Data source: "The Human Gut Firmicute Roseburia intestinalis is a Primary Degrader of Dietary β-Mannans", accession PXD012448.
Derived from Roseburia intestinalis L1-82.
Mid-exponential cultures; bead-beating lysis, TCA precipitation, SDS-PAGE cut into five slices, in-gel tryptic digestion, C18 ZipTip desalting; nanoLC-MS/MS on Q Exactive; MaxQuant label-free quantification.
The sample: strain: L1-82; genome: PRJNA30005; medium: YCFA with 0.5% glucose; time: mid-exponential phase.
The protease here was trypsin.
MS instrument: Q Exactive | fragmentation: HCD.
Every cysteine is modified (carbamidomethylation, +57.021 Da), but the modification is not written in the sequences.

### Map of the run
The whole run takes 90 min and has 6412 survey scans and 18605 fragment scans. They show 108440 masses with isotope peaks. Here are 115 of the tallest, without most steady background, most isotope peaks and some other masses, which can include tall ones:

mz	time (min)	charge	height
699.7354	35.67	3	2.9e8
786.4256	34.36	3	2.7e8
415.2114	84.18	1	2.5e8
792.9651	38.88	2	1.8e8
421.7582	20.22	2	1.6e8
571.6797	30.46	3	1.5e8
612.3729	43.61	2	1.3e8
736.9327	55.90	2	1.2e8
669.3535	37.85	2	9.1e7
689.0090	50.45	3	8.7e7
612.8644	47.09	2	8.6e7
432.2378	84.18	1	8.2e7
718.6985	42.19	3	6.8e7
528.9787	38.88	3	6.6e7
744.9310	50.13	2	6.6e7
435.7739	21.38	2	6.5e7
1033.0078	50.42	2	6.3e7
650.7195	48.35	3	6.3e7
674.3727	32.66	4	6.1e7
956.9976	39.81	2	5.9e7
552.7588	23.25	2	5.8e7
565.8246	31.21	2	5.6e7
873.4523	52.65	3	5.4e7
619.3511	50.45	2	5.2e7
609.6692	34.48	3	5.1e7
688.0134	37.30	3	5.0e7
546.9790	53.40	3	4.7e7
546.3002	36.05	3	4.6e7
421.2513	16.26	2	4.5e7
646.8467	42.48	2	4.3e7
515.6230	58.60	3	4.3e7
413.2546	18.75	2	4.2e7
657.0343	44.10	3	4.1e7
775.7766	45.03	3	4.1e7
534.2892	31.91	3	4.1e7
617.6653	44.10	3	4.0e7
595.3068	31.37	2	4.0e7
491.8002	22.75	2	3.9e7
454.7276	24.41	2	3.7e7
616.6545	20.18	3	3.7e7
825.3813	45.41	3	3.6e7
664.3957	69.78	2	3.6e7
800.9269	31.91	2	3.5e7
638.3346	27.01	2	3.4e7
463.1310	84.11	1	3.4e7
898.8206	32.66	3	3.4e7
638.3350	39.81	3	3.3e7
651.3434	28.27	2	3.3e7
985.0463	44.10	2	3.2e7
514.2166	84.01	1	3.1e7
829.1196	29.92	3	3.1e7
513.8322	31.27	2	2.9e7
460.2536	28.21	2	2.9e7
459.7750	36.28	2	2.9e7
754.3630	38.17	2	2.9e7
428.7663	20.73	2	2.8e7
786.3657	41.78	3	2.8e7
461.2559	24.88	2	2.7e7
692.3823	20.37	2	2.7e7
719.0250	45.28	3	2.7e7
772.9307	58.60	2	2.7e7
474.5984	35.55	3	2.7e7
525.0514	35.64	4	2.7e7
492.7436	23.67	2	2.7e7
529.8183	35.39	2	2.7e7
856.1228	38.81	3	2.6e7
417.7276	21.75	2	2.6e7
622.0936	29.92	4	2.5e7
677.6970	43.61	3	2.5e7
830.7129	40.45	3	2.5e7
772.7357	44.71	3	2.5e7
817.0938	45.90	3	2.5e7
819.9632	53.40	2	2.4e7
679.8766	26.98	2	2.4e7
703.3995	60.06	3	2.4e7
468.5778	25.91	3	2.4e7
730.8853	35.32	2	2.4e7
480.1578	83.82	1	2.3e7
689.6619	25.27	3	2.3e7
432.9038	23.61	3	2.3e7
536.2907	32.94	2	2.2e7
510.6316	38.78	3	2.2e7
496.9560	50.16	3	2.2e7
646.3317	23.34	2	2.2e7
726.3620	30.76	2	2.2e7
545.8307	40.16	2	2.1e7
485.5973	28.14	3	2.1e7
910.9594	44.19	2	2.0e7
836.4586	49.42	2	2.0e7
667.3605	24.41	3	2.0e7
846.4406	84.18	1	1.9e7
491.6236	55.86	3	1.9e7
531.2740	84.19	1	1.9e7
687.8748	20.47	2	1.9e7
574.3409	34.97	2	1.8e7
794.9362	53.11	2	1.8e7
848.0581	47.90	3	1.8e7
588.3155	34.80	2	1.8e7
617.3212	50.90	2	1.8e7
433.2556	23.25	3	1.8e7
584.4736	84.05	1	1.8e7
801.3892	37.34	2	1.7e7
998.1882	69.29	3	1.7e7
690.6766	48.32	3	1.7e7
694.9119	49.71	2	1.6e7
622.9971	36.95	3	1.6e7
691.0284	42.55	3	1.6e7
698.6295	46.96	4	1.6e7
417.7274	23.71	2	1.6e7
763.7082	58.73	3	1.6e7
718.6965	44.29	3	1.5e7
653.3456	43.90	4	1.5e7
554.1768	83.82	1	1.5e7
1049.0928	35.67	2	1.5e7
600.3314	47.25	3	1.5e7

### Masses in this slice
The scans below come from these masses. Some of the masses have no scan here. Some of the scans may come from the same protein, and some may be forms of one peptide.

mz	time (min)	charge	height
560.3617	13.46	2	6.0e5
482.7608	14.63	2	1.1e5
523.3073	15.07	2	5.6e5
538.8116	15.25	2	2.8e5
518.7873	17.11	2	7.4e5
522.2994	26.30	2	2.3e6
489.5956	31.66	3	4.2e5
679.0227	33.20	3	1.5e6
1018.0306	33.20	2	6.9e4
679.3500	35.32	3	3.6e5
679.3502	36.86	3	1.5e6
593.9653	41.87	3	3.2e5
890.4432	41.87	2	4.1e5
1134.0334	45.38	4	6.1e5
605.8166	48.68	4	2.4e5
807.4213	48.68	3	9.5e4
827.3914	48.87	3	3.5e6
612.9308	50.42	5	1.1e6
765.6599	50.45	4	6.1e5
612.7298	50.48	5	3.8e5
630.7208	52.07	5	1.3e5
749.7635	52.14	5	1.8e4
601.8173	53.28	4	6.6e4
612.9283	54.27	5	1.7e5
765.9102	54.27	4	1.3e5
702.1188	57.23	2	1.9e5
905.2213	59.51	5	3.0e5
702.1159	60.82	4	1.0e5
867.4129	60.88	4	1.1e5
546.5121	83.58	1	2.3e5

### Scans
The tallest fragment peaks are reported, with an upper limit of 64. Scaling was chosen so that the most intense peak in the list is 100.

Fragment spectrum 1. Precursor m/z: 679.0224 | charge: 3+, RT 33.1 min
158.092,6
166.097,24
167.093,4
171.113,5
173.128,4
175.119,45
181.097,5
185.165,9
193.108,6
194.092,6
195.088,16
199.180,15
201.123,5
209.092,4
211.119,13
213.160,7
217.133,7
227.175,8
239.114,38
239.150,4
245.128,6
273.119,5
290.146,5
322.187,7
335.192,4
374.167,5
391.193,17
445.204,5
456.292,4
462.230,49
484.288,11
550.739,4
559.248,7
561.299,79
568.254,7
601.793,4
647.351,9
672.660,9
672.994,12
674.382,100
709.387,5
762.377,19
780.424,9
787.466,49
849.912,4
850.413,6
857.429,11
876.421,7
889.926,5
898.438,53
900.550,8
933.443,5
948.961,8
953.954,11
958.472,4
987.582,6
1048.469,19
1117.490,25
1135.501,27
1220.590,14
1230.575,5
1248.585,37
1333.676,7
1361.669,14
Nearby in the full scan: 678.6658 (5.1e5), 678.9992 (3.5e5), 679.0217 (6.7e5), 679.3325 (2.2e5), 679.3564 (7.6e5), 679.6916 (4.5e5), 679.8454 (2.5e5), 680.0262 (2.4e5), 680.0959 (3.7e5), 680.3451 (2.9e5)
Interpretation: VREVYDNGDSLIIVATDR
Confidence in the match: 99%
Alternative assignments: nothing close
Ions assigned:
674.38	y6
561.30	y5
787.47	y7
462.23	y4
175.12	y1
1248.59	b11
1135.50	b10
1117.49	b10-H2O
1048.47	b9
762.38	b6
391.19	y3
199.18	LI-CO internal
1361.67	b12
1220.59	a11
484.29	b4
647.35	b5
185.17	IV-CO internal
227.18	LI internal
900.55	y8
568.25	b10 2+
559.25	b10-H2O 2+
213.16	IV internal
1333.68	a12
876.42	b7
987.58	y9
158.09	y1-NH3
273.12	y2-NH3
201.12	SL internal
1230.58	b11-H2O
374.17	y3-NH3
445.20	y4-NH3
290.15	y2
171.11	VA internal
933.44	b8
239.15	b2-NH3
173.13	SL-CO internal
456.29	a4

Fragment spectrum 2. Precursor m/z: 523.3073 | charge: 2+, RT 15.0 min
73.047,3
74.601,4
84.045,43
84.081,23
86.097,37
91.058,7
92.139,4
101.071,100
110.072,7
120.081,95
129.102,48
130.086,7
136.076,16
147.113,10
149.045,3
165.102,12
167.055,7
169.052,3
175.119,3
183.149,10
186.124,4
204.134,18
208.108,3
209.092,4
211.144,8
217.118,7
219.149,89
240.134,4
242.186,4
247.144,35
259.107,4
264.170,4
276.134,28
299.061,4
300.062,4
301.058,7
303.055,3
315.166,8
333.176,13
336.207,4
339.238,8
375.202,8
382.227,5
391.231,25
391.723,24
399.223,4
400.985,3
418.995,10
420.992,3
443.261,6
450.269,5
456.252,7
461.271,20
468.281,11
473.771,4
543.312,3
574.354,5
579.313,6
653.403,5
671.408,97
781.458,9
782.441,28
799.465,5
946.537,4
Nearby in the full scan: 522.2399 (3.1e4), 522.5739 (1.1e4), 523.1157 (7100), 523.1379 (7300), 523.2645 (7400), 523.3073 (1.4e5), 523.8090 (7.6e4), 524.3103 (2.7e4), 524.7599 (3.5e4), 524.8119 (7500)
Interpretation: VFQPIKEGK
Confidence in the match: 99%
Alternative assignments: nothing close
Ions assigned:
101.07	Q immonium
671.41	y6
120.08	F immonium
219.15	a2
129.10	y1-H2O
84.05	E-H2O immonium
86.10	L/I immonium
247.14	b2
276.13	FQ internal
782.44	y7-NH3
391.23	y7-H2O 2+
391.72	y7-NH3 2+
84.08	K-NH3 immonium
461.27	y4
204.13	y2
333.18	y3
468.28	PIKE internal
183.15	PI-CO internal
147.11	y1
781.46	y7-H2O
375.20	b3
315.17	y3-H2O
211.14	PI internal
339.24	PIK internal
130.09	y1-NH3
443.26	y4-H2O
799.47	y7
653.40	y6-H2O
574.35	y5
946.54	y8
242.19	IK internal
336.21	y6 2+
473.77	y8 2+
186.12	y2-H2O

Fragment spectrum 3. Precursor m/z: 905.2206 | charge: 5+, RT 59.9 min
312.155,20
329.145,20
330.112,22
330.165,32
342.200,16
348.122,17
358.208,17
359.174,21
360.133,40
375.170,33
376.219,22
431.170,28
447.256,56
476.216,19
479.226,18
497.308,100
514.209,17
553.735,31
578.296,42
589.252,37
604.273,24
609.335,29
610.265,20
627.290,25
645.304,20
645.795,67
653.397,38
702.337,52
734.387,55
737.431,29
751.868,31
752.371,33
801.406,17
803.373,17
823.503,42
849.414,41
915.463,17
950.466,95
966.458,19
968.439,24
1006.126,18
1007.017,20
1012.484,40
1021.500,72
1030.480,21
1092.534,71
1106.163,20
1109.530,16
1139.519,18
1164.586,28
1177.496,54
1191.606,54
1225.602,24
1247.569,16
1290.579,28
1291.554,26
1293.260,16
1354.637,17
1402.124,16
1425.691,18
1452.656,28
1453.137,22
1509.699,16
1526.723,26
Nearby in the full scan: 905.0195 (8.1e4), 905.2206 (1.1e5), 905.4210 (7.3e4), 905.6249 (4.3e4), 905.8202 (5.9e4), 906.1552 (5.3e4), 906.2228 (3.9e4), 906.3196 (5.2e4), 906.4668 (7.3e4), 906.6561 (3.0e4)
Interpretation: unassigned

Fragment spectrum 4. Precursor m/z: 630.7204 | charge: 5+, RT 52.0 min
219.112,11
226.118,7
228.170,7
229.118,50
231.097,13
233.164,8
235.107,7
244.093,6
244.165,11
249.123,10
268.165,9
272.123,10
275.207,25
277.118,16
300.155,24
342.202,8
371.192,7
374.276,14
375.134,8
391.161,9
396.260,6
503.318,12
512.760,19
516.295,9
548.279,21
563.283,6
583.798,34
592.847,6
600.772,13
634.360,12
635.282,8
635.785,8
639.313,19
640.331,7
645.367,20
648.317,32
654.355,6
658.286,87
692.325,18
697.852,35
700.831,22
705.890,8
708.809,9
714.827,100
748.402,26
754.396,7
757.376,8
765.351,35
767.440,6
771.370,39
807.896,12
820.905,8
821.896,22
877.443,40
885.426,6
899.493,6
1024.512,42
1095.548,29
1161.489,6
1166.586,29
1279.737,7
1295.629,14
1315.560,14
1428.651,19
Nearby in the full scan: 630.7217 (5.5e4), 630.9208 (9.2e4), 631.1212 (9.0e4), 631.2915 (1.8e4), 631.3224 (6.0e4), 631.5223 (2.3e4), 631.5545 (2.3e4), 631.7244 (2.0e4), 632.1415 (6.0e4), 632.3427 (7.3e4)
Interpretation: unidentified

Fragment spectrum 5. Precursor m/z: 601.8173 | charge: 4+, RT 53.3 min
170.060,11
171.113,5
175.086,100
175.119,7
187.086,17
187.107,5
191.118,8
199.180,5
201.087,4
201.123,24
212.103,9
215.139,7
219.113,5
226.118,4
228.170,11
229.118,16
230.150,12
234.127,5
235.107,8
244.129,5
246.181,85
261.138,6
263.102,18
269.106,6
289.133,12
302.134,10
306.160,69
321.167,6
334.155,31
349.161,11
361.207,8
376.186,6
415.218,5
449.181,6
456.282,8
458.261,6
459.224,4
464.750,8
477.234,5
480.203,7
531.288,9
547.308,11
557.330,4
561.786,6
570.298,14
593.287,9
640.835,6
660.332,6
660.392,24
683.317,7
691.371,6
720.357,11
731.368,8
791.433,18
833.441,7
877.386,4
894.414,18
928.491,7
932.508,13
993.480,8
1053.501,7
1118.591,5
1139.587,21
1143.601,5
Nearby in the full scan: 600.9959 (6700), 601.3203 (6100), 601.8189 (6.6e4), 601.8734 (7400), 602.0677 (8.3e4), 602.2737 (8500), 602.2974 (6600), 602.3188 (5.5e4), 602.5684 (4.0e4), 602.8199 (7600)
Interpretation: FWFDLTKDIVPNHMISVDVK
Confidence in the match: 90%
Alternative assignments: nothing close
Ions assigned:
246.18	y2
306.16	a2
334.16	b2
660.39	y6
1139.59	y10
791.43	y7
570.30	y10 2+
349.16	PNH internal
547.31	y5
720.36	b18 3+
228.17	y2-H2O
302.13	SVD internal
593.29	PNHMI internal
361.21	y3
456.28	KDIV internal
464.75	y8 2+
480.20	PNHM internal
928.49	y8
1053.50	b8
376.19	FDL internal
561.79	y10-NH3 2+
449.18	WFD internal
458.26	DLTK internal
415.22	ISVD internal
477.23	FDLT internal

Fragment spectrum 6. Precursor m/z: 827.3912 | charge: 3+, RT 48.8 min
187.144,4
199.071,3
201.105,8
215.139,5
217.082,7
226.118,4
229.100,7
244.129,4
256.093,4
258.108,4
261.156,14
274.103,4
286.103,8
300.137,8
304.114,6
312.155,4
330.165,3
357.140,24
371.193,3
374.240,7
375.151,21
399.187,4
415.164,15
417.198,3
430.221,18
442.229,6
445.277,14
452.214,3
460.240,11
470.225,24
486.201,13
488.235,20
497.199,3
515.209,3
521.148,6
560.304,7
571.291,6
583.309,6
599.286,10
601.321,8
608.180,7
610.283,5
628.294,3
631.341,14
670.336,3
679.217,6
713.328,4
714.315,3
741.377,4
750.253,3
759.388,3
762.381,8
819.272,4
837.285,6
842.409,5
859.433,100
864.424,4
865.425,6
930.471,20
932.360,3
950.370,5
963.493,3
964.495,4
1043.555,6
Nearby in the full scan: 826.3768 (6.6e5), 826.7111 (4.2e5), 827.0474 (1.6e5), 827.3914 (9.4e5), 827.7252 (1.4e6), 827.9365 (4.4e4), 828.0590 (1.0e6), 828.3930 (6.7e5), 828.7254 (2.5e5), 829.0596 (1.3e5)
Interpretation: unidentified

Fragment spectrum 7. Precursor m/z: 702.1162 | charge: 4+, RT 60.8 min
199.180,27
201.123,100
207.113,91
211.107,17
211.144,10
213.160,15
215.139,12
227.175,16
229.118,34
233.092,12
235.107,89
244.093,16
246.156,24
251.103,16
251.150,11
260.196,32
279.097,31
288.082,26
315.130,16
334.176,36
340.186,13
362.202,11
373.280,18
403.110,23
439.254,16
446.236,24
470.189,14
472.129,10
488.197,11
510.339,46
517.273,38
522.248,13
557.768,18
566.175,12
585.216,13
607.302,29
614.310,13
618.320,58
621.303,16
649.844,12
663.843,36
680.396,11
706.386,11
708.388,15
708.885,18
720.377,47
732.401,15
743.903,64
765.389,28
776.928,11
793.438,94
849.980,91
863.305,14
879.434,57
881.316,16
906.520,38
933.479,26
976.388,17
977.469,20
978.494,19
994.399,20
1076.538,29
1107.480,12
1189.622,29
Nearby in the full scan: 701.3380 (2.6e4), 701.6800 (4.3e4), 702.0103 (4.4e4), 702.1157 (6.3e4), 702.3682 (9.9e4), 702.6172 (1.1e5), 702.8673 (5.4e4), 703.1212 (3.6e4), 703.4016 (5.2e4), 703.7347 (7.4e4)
Interpretation: EVYDN(+0.98)GDSLIIVATDRISAFDHILK
Confidence in the match: 80%
Alternative assignments: nothing close
Ions assigned:
201.12	a2
793.44	y14 2+
849.98	y15 2+
743.90	y13 2+
510.34	y4
906.52	y16 2+
229.12	b2
260.20	y2
288.08	DN(+0.98)G internal
403.11	DN(+0.98)GD internal
994.40	b9
373.28	y3
708.89	y12 2+ iso1
976.39	b9-H2O
211.11	b2-H2O
881.32	b8
708.39	y12 2+
863.31	b8-H2O
1107.48	b10

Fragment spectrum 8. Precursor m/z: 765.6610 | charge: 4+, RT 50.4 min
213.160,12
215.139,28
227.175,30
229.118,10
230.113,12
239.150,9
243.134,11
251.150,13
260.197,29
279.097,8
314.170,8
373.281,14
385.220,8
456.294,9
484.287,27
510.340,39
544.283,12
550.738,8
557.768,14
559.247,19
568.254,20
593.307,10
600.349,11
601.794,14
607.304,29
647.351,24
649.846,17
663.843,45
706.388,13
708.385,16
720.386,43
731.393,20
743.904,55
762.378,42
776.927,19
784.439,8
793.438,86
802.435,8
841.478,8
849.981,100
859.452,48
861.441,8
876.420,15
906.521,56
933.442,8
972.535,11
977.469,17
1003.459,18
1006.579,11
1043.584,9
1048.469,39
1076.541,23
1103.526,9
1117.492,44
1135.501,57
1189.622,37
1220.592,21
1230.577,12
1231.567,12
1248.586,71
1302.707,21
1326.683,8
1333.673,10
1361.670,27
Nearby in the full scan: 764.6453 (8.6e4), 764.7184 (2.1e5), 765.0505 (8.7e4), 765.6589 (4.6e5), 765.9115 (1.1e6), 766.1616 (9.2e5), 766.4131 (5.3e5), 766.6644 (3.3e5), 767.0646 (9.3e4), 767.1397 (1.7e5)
Against scan 1, this peptide measures about 1024.57 Da heavier. Shared peaks include scan 1's b6, b7, b8, b9, b10, b10 2+, b11 and b12.
Interpretation: VREVYDNGDSLIIVATDRISAFDHILK
Confidence in the match: 99%
Alternative assignments: nothing close
Ions assigned:
849.98	y15 2+
793.44	y14 2+
1248.59	b11
1135.50	b10
906.52	y16 2+
743.90	y13 2+
859.45	y23 3+
1117.49	b10-H2O
762.38	b6
510.34	y4
1048.47	b9
227.18	LI internal
260.20	y2
484.29	b4
1361.67	b12
647.35	b5
1220.59	a11
568.25	b10 2+
559.25	b10-H2O 2+
708.39	y12 2+
876.42	b7
373.28	y3
251.15	HI internal
213.16	IV internal
1231.57	b11-NH3
1230.58	b11-H2O
600.35	y10 2+
1006.58	y18 2+
1333.67	a12
229.12	EV internal
239.15	b2-NH3
1043.58	y9
456.29	a4
933.44	b8
385.22	b3
784.44	y14-H2O 2+
279.10	YD internal

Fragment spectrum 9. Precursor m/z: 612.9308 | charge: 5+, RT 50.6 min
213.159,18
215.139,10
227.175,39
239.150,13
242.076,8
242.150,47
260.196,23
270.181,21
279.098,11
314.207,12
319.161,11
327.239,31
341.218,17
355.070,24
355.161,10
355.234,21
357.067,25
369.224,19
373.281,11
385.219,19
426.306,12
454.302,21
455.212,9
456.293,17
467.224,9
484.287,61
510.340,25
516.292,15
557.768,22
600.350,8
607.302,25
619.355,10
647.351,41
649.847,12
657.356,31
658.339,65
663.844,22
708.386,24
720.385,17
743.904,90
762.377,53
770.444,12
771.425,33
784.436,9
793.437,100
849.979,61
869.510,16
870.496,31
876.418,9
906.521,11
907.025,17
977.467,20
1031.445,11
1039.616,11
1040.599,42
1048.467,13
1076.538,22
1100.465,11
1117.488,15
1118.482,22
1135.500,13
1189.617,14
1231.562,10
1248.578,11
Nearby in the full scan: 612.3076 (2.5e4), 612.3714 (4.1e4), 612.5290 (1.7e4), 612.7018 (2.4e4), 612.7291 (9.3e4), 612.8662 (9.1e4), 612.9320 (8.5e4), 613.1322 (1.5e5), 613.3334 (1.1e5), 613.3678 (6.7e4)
Interpretation: VREVYDNGDSLIIVATDRISAFDHILK selected as M+1
Confidence in the match: 99%
Alternative assignments: nothing close
Ions assigned:
793.44	y14 2+
743.90	y13 2+
484.29	b4
849.98	y15 2+
762.38	b6
647.35	b5
227.18	LI internal
510.34	y4
708.39	y12 2+
260.20	y2
1118.48	b10-NH3
385.22	b3
213.16	IV internal
456.29	a4
907.03	y16 2+ iso1
1117.49	b10-H2O
239.15	b2-NH3
1135.50	b10
1048.47	b9
314.21	SLI internal
906.52	y16 2+
373.28	y3
279.10	YD internal
1031.45	b9-NH3
1248.58	b11
619.36	a5
1231.56	b11-NH3
784.44	y14-H2O 2+
467.22	b8 2+
876.42	b7
600.35	y10 2+

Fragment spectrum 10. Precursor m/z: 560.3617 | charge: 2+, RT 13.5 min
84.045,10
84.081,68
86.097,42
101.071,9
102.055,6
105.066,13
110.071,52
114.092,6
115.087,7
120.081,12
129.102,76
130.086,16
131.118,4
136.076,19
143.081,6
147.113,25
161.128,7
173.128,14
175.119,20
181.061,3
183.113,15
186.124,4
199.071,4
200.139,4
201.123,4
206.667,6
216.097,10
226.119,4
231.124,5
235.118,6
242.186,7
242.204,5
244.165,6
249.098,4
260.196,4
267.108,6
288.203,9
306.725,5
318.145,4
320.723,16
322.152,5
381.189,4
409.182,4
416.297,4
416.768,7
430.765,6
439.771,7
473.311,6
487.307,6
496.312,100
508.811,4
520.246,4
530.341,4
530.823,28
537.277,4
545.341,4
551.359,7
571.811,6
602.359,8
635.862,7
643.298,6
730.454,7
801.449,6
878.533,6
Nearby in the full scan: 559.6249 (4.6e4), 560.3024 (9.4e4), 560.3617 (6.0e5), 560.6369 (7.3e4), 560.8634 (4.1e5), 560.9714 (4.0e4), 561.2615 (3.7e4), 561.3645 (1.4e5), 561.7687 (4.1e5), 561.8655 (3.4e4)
Interpretation: IKIQTIYLK
Confidence in the match: 85%
Alternative assignments: nothing close
Ions assigned:
129.10	y1-H2O
84.08	K-NH3 immonium
86.10	L/I immonium
147.11	y1
136.08	Y immonium
130.09	y1-NH3
84.05	Q-NH3 immonium
101.07	Q immonium
551.36	precursor-H2O 2+
242.19	b2
439.77	y7 2+
878.53	y7
487.31	b8 2+
430.77	b7 2+
260.20	y2

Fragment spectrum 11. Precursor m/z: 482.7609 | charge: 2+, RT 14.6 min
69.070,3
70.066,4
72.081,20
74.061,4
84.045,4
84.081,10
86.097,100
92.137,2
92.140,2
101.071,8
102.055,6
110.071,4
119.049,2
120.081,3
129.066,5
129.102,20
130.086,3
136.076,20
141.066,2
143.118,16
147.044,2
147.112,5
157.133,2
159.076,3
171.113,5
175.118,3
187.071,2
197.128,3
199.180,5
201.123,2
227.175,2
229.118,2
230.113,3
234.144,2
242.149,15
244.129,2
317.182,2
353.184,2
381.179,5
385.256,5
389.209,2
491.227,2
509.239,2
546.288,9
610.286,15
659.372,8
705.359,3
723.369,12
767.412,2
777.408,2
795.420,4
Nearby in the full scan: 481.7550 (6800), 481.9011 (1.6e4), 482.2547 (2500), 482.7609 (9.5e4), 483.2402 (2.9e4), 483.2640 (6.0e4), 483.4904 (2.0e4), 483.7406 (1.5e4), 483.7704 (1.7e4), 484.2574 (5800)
Interpretation: GAILTQM(+15.99)SK
Confidence in the match: 99%
Alternative assignments: nothing close
Ions assigned:
86.10	L/I immonium
129.10	y1-H2O
610.29	y5
242.15	b3
723.37	y6
84.08	K-NH3 immonium
546.29	y5-CH4SO
101.07	a2
659.37	y6-CH4SO
199.18	IL-CO internal
381.18	y3
129.07	b2
147.11	y1
84.05	Q-NH3 immonium
74.06	T immonium
130.09	y1-NH3
230.11	TQ internal
705.36	y6-H2O
353.18	y6-H2O 2+
509.24	y4
317.18	y3-CH4SO
234.14	y2
227.18	IL internal
491.23	y4-H2O

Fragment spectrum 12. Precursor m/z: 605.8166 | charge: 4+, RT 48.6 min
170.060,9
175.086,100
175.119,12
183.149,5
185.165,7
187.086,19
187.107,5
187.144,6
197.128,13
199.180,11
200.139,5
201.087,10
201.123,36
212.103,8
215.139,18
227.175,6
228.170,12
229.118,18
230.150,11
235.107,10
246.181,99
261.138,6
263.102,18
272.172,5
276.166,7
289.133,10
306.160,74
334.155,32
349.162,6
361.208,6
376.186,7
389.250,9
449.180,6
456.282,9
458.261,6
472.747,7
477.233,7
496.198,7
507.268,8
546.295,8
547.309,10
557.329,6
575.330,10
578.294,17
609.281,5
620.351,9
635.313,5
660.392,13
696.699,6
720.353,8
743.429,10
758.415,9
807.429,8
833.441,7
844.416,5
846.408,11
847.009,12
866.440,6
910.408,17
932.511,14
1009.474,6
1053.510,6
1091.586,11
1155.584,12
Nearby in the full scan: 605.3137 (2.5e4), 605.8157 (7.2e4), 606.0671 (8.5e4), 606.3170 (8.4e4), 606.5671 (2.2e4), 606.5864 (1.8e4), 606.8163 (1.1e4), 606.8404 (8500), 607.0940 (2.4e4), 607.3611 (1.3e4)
Relative to scan 5, the neutral mass is about 16.00 Da heavier. Shared peaks include that scan's b2, b8, y2, y3, y5 and y6. Moved by the same mass, divided by the ion's charge: that scan's y7 to 807.43, y8 2+ to 472.75, y10 to 1155.58, y10 2+ to 578.29.
Interpretation: FWFDLTKDIVPNHM(+15.99)ISVDVK
Confidence in the match: 90%
Alternative assignments: nothing close
Ions assigned:
246.18	y2
306.16	a2
334.16	b2
578.29	y10 2+
660.39	y6
1155.58	y10
228.17	y2-H2O
1091.59	y10-CH4SO
547.31	y5
743.43	y7-CH4SO
456.28	KDIV internal
807.43	y7
546.30	y10-CH4SO 2+
477.23	FDLT internal
376.19	FDL internal
496.20	PNHM(+15.99) internal
472.75	y8 2+
361.21	y3
458.26	DLTK internal
1053.51	b8
449.18	WFD internal
349.16	PNH internal
609.28	PNHM(+15.99)I internal

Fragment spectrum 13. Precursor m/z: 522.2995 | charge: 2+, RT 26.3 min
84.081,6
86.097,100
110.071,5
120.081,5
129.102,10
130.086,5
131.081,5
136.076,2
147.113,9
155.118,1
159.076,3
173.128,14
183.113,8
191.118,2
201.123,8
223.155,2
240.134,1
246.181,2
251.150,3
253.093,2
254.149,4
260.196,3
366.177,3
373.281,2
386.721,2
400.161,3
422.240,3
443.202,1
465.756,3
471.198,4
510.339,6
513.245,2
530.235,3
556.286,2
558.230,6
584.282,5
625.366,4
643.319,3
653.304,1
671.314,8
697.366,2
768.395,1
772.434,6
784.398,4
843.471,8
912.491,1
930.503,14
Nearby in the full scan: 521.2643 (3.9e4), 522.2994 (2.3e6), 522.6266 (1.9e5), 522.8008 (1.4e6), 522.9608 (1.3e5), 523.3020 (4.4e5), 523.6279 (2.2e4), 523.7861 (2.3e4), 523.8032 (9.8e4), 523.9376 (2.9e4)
Against scan 8, this peptide measures about 2016.03 Da lighter. The peaks in common include that scan's y2, y3 and y4.
Interpretation: ISAFDHILK
Confidence in the match: 99%
Alternative assignments: nothing close
Ions assigned:
86.10	L/I immonium
173.13	a2
930.50	y8
129.10	y1-H2O
147.11	y1
201.12	b2
671.31	b6
843.47	y7
183.11	b2-H2O
84.08	K-NH3 immonium
510.34	y4
772.43	y6
110.07	H immonium
120.08	F immonium
131.08	SA-CO internal
130.09	y1-NH3
471.20	AFDH internal
254.15	b3-H2O
784.40	b7
625.37	y5
400.16	FDH internal
643.32	a6
465.76	y8 2+
251.15	HI internal
260.20	y2
422.24	y7 2+
159.08	SA internal
366.18	DHI internal
386.72	y6 2+
513.25	FDHI internal
253.09	DH internal
223.16	HI-CO internal
373.28	y3
912.49	y8-H2O
653.30	b6-H2O

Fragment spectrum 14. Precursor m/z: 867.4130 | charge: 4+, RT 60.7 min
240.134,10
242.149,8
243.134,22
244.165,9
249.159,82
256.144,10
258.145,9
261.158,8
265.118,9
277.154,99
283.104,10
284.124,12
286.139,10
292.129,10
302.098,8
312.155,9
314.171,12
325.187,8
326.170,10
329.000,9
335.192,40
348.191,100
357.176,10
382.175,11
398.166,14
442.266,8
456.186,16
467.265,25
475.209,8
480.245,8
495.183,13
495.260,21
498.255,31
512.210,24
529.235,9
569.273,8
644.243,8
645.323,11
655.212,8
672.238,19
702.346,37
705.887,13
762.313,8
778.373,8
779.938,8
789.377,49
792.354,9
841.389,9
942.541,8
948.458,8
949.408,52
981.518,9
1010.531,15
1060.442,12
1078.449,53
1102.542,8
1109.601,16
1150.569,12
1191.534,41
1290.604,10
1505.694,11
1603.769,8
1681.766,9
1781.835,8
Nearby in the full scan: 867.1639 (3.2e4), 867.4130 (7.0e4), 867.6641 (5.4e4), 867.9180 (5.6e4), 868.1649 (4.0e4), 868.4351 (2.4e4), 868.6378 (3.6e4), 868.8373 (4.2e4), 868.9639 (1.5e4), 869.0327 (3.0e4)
Interpretation: no reliable match
A peptide near this m/z would explain some peaks: IYAFPDANNCPWGDLKVDVVLECSGFYTSK/4 at m/z 867.16, with b2 277.15, y3 335.19, b3 348.19, b4 495.26, y4 498.26, y5 645.32, y6 702.35, b7 778.37, y7 789.38, y8 949.41, y9 1078.45, y10 1191.53, y11 1290.60, y14 1603.77

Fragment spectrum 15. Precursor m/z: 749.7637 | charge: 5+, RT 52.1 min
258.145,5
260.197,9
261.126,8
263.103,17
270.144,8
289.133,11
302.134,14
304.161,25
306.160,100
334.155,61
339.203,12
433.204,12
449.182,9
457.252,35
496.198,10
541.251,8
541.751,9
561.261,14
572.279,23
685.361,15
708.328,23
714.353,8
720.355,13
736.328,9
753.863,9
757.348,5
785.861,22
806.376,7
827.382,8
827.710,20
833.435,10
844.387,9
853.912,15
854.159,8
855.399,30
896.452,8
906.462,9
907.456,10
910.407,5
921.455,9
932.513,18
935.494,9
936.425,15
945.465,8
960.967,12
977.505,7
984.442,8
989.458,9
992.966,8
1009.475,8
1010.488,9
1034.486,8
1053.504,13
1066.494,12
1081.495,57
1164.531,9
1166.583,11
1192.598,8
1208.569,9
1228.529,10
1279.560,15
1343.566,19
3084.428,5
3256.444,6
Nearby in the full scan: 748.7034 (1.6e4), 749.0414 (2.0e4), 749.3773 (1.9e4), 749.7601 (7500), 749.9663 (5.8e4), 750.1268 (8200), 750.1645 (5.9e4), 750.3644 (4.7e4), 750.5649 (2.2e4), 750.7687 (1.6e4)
Interpretation: FWFDLTKDIVPNHM(+15.99)ISVDVKDM(+15.99)PEFFQEER
Confidence in the match: 99%
Alternative assignments: nothing close
Ions assigned:
306.16	a2
334.16	b2
1081.50	y8
855.40	y6
304.16	y2
708.33	y5
785.86	y12 2+
827.71	y20 3+ iso1
1343.57	y10
263.10	FD internal
936.43	y15 2+
1279.56	y10-CH4SO
302.13	SVD internal
561.26	y4
1053.50	b8
1066.49	y17 2+
433.20	y3
960.97	y16-CH4SO 2+
1166.58	b9
496.20	PNHM(+15.99) internal
1228.53	y9
921.46	b7-NH3
736.33	y11 2+
753.86	y12-CH4SO 2+
449.18	WFD internal
1164.53	y9-CH4SO
541.75	y8 2+ iso1
1034.49	y17-CH4SO 2+
1192.60	b20-H2O 2+
984.44	y7
261.13	M(+15.99)I internal
541.25	y8 2+
992.97	y16 2+
827.38	y20 3+

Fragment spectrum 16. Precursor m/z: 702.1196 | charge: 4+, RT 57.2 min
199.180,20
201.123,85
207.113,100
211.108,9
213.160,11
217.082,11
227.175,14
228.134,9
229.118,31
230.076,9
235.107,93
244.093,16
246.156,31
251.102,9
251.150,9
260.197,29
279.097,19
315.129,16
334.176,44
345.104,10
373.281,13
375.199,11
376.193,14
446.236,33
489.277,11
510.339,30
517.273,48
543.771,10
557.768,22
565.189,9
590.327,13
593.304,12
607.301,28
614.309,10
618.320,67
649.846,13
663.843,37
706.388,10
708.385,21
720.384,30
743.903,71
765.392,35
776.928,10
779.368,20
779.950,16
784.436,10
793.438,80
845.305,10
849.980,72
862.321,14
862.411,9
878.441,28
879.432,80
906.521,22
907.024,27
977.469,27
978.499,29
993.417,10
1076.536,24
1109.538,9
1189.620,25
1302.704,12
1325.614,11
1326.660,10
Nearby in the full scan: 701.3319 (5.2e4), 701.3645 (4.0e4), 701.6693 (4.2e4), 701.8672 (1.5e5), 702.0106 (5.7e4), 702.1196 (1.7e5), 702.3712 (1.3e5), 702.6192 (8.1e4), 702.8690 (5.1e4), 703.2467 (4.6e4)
Interpretation: EVYDNGDSLIIVATDRISAFDHILK selected as M+1
Confidence in the match: 90%
Alternative assignments: nothing close
Ions assigned:
201.12	a2
793.44	y14 2+
849.98	y15 2+
743.90	y13 2+
229.12	b2
510.34	y4
260.20	y2
907.02	y16 2+ iso1
906.52	y16 2+
708.39	y12 2+
862.32	b8-H2O
373.28	y3
993.42	b9
784.44	y14-H2O 2+
211.11	b2-H2O

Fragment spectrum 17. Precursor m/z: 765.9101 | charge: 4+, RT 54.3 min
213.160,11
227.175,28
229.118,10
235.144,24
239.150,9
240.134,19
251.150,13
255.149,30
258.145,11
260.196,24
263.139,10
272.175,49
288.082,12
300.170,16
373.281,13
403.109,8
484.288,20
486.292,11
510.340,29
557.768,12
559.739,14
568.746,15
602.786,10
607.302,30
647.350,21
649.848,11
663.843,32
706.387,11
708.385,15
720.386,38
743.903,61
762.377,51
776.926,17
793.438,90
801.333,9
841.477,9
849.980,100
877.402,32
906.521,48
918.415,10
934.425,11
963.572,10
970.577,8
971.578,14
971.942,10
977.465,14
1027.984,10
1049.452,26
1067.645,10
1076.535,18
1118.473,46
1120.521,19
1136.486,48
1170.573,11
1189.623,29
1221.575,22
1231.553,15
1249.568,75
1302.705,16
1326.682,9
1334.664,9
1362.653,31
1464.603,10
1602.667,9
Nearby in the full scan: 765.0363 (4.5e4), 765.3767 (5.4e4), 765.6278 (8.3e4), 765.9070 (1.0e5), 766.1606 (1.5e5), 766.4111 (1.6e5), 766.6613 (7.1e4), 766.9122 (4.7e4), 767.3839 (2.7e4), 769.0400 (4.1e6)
Relative to scan 8, this peptide measures about 1.00 Da heavier. Shared peaks include scan 8's y2, y3, y4, y12 2+, y13 2+, y14 2+, y15 2+ and y16 2+. Shifted by that mass, divided by the ion's charge: scan 8's b7 to 877.40, b8 to 934.43, b9 to 1049.45, b10 to 1136.49, b10 2+ to 568.75.
Interpretation: VREVYDN(+0.98)GDSLIIVATDRISAFDHILK
Confidence in the match: 99%
Alternative assignments: nothing close
Ions assigned:
849.98	y15 2+
793.44	y14 2+
1249.57	b11
743.90	y13 2+
762.38	b6
906.52	y16 2+
1136.49	b10
1118.47	b10-H2O
877.40	b7
1362.65	b12
510.34	y4
227.18	LI internal
1049.45	b9
235.14	VY-CO internal
260.20	y2
1221.58	a11
647.35	b5
484.29	b4
708.39	y12 2+
568.75	b10 2+
1231.55	b11-H2O
559.74	b10-H2O 2+
251.15	HI internal
373.28	y3
288.08	DN(+0.98)G internal
213.16	IV internal
934.43	b8
229.12	EV internal
263.14	VY internal
239.15	b2-NH3
1334.66	a12
403.11	DN(+0.98)GD internal

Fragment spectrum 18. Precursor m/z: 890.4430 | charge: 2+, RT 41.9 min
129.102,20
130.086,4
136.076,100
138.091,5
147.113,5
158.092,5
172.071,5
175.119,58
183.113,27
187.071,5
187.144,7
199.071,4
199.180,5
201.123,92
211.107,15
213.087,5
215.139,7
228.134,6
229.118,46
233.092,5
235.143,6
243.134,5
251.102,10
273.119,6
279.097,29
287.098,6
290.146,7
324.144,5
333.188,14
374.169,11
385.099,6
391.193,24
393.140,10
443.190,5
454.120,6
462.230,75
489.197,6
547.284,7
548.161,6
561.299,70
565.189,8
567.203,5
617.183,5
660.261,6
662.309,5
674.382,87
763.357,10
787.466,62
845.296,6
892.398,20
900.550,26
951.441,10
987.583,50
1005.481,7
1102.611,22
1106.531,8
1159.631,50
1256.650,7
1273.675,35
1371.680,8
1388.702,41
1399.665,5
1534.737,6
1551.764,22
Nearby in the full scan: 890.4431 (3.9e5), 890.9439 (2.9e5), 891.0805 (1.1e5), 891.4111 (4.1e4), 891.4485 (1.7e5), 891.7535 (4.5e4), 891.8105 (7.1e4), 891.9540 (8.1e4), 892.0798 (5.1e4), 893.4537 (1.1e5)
Relative to scan 1, this peptide measures about 255.17 Da lighter. Recurring here: that scan's y2, y3, y4, y5, y6, y7, y8 and y9. Shifted by that mass: that scan's b4 to 229.12 (b2 here).
Interpretation: EVYDNGDSLIIVATDR
Confidence in the match: 99%
Alternative assignments: nothing close
Ions assigned:
136.08	Y immonium
201.12	a2
674.38	y6
462.23	y4
561.30	y5
787.47	y7
175.12	y1
987.58	y9
1159.63	y11
229.12	b2
1388.70	y13
1273.68	y12
279.10	YD internal
900.55	y8
391.19	y3
1551.76	y14
1102.61	y10
211.11	b2-H2O
374.17	b3-H2O
393.14	YDN internal
251.10	YD-CO internal
1371.68	b13-H2O
1256.65	y12-NH3
290.15	y2
660.26	b6-H2O
287.10	DNG internal
273.12	y2-NH3
489.20	b4-H2O
1534.74	y14-NH3
172.07	NG internal
158.09	y1-NH3

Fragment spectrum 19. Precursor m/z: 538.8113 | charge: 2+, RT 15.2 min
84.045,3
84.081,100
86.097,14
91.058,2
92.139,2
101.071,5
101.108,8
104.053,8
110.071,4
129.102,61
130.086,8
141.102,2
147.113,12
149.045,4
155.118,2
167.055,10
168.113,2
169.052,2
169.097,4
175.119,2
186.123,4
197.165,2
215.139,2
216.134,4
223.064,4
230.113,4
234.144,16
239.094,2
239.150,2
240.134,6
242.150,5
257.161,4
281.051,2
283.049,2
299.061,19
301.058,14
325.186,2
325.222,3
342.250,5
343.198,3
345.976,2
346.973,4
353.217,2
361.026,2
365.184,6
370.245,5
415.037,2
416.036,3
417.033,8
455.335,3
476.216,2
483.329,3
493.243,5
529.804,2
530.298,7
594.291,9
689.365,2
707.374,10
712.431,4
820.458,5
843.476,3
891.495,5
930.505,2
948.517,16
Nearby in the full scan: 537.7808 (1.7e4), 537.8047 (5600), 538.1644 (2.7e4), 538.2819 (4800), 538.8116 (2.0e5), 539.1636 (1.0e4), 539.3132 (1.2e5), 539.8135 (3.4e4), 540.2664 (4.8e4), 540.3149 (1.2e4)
Interpretation: KGAILTQMSK
Confidence in the match: 99%
Alternative assignments: nothing close
Ions assigned:
84.08	K-NH3 immonium
129.10	y1-H2O
948.52	y9
234.14	y2
86.10	L/I immonium
147.11	y1
707.37	y6
594.29	y5
101.11	a1
130.09	y1-NH3
104.05	M immonium
530.30	precursor-NH3 2+
365.18	y3
240.13	b3-NH3
342.25	a4
820.46	y7
101.07	Q immonium
242.15	GAI internal
370.25	b4
891.50	y8
493.24	y4
216.13	y2-H2O
186.12	b2
169.10	b2-NH3
712.43	b7
257.16	b3
84.05	Q-NH3 immonium
343.20	LTQ internal
483.33	b5
455.34	a5
843.48	b8
239.15	b3-H2O
930.51	b9
325.19	LTQ-H2O internal
529.80	precursor-H2O 2+
353.22	b4-NH3
689.37	y6-H2O
476.22	y4-NH3
168.11	b2-H2O

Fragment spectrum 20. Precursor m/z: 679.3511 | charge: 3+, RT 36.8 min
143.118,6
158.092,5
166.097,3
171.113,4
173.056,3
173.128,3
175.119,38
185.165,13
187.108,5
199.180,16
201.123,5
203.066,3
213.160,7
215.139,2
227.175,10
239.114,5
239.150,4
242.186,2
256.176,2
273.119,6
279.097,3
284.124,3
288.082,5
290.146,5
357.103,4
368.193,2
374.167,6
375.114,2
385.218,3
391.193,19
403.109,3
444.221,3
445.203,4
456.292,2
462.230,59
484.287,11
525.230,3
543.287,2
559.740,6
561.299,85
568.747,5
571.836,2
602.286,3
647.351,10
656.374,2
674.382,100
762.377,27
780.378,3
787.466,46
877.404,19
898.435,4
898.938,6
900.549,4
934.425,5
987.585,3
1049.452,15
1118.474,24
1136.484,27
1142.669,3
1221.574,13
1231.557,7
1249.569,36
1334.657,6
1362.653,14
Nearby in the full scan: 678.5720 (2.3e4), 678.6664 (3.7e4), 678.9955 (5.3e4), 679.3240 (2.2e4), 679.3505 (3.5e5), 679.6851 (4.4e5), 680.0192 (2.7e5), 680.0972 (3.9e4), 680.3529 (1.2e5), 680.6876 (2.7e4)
Relative to scan 1, the neutral mass is about 0.99 Da heavier. Recurring here: that scan's y2, y3, y4, y5, y6, y7, y8 and y9. Shifted by that mass, divided by the ion's charge: that scan's b7 to 877.40, b8 to 934.43, b9 to 1049.45, b10 to 1136.48, b10 2+ to 568.75.
Interpretation: VREVYDN(+0.98)GDSLIIVATDR
Confidence in the match: 99%
Alternative assignments: nothing close
Ions assigned:
674.38	y6
561.30	y5
462.23	y4
787.47	y7
175.12	y1
1249.57	b11
762.38	b6
1136.48	b10
1118.47	b10-H2O
877.40	b7
391.19	y3
199.18	LI-CO internal
1049.45	b9
1362.65	b12
1221.57	a11
185.17	IV-CO internal
484.29	b4
227.18	LI internal
647.35	b5
1231.56	b11-H2O
213.16	IV internal
1334.66	a12
273.12	y2-NH3
143.12	VA-CO internal
559.74	b10-H2O 2+
374.17	y3-NH3
288.08	DN(+0.98)G internal
201.12	SL internal
934.43	b8
568.75	b10 2+
290.15	y2
158.09	y1-NH3
900.55	y8
445.20	y4-NH3
239.15	b2-NH3
171.11	VA internal
525.23	b9 2+
385.22	b3
173.13	SL-CO internal
403.11	DN(+0.98)GD internal
279.10	YD internal
203.07	DS internal
987.59	y9
444.22	y4-H2O
173.06	N(+0.98)G internal
543.29	y5-H2O
256.18	b2
375.11	N(+0.98)GDS internal
456.29	a4
656.37	y6-H2O
368.19	b3-NH3

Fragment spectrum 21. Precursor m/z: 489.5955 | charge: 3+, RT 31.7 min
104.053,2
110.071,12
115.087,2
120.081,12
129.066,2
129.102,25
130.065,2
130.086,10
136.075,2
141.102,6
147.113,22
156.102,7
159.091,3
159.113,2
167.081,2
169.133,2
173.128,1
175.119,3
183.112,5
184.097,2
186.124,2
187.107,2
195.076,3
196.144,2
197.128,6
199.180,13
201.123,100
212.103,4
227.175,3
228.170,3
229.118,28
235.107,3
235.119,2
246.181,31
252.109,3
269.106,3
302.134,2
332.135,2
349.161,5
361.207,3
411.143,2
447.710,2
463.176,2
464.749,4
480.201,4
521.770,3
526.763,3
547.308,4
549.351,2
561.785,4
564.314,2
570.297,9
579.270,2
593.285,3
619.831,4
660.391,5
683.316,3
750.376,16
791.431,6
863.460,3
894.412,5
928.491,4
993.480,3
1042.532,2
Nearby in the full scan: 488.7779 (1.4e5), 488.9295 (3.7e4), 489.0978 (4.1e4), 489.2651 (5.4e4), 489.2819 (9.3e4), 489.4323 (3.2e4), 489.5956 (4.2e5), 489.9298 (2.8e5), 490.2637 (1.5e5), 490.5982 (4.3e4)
Compared with scan 5, this peptide measures about 937.48 Da lighter. The peaks in common include that scan's y2, y3, y5, y6, y7, y8, y8 2+ and y10 2+.
Interpretation: DIVPNHMISVDVK
Confidence in the match: 99%
Alternative assignments: nothing close
Ions assigned:
201.12	a2
246.18	y2
229.12	b2
129.10	y1-H2O
147.11	y1
110.07	H immonium
130.09	y1-NH3
570.30	y10 2+
197.13	VP internal
791.43	y7
660.39	y6
349.16	PNH internal
464.75	y8 2+
212.10	PN internal
928.49	y8
561.79	y10-NH3 2+
547.31	y5
619.83	y11 2+
480.20	PNHM internal
228.17	y2-H2O
593.29	PNHMI internal
269.11	HM internal
252.11	NH internal
361.21	y3
521.77	y9 2+
169.13	VP-CO internal
104.05	M immonium
302.13	SVD internal
187.11	SV internal
159.11	SV-CO internal
1042.53	y9

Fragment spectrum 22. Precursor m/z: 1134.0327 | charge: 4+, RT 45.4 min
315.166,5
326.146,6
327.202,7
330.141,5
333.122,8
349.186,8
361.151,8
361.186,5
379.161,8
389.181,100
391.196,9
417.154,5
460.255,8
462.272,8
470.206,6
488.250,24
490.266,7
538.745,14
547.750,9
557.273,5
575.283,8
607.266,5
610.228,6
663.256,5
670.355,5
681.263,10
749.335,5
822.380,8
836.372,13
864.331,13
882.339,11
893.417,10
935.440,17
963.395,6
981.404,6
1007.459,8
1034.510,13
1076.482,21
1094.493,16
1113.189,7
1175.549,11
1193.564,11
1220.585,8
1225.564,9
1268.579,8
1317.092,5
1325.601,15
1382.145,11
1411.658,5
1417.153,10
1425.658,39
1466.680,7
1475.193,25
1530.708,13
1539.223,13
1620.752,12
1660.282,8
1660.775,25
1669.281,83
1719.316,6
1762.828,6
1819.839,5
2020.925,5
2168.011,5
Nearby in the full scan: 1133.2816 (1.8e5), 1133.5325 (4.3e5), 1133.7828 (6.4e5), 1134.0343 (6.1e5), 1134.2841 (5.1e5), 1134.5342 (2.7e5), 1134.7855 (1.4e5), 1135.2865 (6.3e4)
Interpretation: unknown

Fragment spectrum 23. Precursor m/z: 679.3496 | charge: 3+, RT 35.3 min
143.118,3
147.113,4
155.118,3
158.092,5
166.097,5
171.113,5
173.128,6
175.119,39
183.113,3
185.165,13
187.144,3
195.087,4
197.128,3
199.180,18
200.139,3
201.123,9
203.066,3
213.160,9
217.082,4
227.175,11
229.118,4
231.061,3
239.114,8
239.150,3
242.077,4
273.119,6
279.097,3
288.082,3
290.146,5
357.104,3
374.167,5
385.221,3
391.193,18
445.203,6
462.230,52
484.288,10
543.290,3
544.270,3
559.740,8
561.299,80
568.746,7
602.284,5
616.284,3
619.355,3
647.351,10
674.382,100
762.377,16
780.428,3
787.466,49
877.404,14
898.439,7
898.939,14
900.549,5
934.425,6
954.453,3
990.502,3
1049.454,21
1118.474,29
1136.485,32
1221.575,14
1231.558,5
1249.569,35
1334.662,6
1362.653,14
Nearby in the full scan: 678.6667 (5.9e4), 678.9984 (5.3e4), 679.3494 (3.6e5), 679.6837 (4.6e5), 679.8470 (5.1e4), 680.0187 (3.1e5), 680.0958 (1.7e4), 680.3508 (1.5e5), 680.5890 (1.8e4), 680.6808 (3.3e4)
The same precursor as scan 20. Recurring here: that scan's y1, y2, y3, y4, y5, y6, y7 and y8.
Interpretation: VREVYDN(+0.98)GDSLIIVATDR
Confidence in the match: 99%
Alternative assignments: nothing close
Ions assigned:
674.38	y6
561.30	y5
462.23	y4
787.47	y7
175.12	y1
1249.57	b11
1136.49	b10
1118.47	b10-H2O
1049.45	b9
391.19	y3
199.18	LI-CO internal
762.38	b6
1362.65	b12
1221.58	a11
877.40	b7
185.17	IV-CO internal
227.18	LI internal
484.29	b4
647.35	b5
213.16	IV internal
201.12	SL internal
559.74	b10-H2O 2+
568.75	b10 2+
173.13	SL-CO internal
273.12	y2-NH3
445.20	y4-NH3
1334.66	a12
934.43	b8
1231.56	b11-H2O
171.11	VA internal
900.55	y8
374.17	y3-NH3
290.15	y2
158.09	y1-NH3
217.08	TD internal
229.12	EV internal
616.28	b11-H2O 2+
203.07	DS internal
385.22	b3
279.10	YD internal
288.08	DN(+0.98)G internal
183.11	SL-H2O internal
239.15	b2-NH3
543.29	y5-H2O
143.12	VA-CO internal
231.06	DN(+0.98) internal
544.27	y5-NH3
619.36	a5

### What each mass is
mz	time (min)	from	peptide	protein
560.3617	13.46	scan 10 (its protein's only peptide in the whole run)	IKIQTIYLK	DUF1351 domain-containing protein (A0A6L6XJE3) (rests on one peptide)
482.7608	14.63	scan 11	GAILTQM(+15.99)SK	purC
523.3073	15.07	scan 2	VFQPIKEGK	purC
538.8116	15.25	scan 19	KGAILTQMSK	purC
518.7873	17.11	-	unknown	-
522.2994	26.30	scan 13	ISAFDHILK	purC
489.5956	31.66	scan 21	DIVPNHMISVDVK	purC
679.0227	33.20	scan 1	VREVYDNGDSLIIVATDR	purC
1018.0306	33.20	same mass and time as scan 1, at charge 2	VREVYDNGDSLIIVATDR	purC
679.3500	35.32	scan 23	VREVYDN(+0.98)GDSLIIVATDR	purC
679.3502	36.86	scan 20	VREVYDN(+0.98)GDSLIIVATDR	purC
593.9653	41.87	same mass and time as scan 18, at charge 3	EVYDNGDSLIIVATDR	purC
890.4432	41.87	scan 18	EVYDNGDSLIIVATDR	purC
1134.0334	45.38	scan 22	unknown	-
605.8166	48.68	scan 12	FWFDLTKDIVPNHM(+15.99)ISVDVK	purC
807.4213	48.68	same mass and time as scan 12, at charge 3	FWFDLTKDIVPNHM(+15.99)ISVDVK	purC
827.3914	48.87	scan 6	unknown	-
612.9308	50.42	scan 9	VREVYDNGDSLIIVATDRISAFDHILK selected as M+1	purC
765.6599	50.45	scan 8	VREVYDNGDSLIIVATDRISAFDHILK	purC
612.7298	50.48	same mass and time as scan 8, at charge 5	VREVYDNGDSLIIVATDRISAFDHILK	purC
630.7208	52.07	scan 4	unknown	-
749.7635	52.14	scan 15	FWFDLTKDIVPNHM(+15.99)ISVDVKDM(+15.99)PEFFQEER	purC
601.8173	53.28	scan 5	FWFDLTKDIVPNHMISVDVK	purC
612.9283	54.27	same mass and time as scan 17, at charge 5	VREVYDN(+0.98)GDSLIIVATDRISAFDHILK	purC
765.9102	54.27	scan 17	VREVYDN(+0.98)GDSLIIVATDRISAFDHILK	purC
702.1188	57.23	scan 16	EVYDNGDSLIIVATDRISAFDHILK selected as M+1	purC
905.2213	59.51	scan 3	unknown	-
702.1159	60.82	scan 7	EVYDN(+0.98)GDSLIIVATDRISAFDHILK (uncertain)	purC, if the peptide is right
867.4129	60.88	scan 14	unknown	-
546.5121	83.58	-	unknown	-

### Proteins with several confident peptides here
- Scans 1, 2, 5, 8, 9, 11, 12, 13, 15, 16, 17, 18, 19, 20, 21 and 23: 11 peptides of Phosphoribosylaminoimidazole-succinocarboxamide synthase (purC, C7GDM8). These scans cover residues 17-52 and 58-97 of its 304 residues. Scan 7 may belong here too.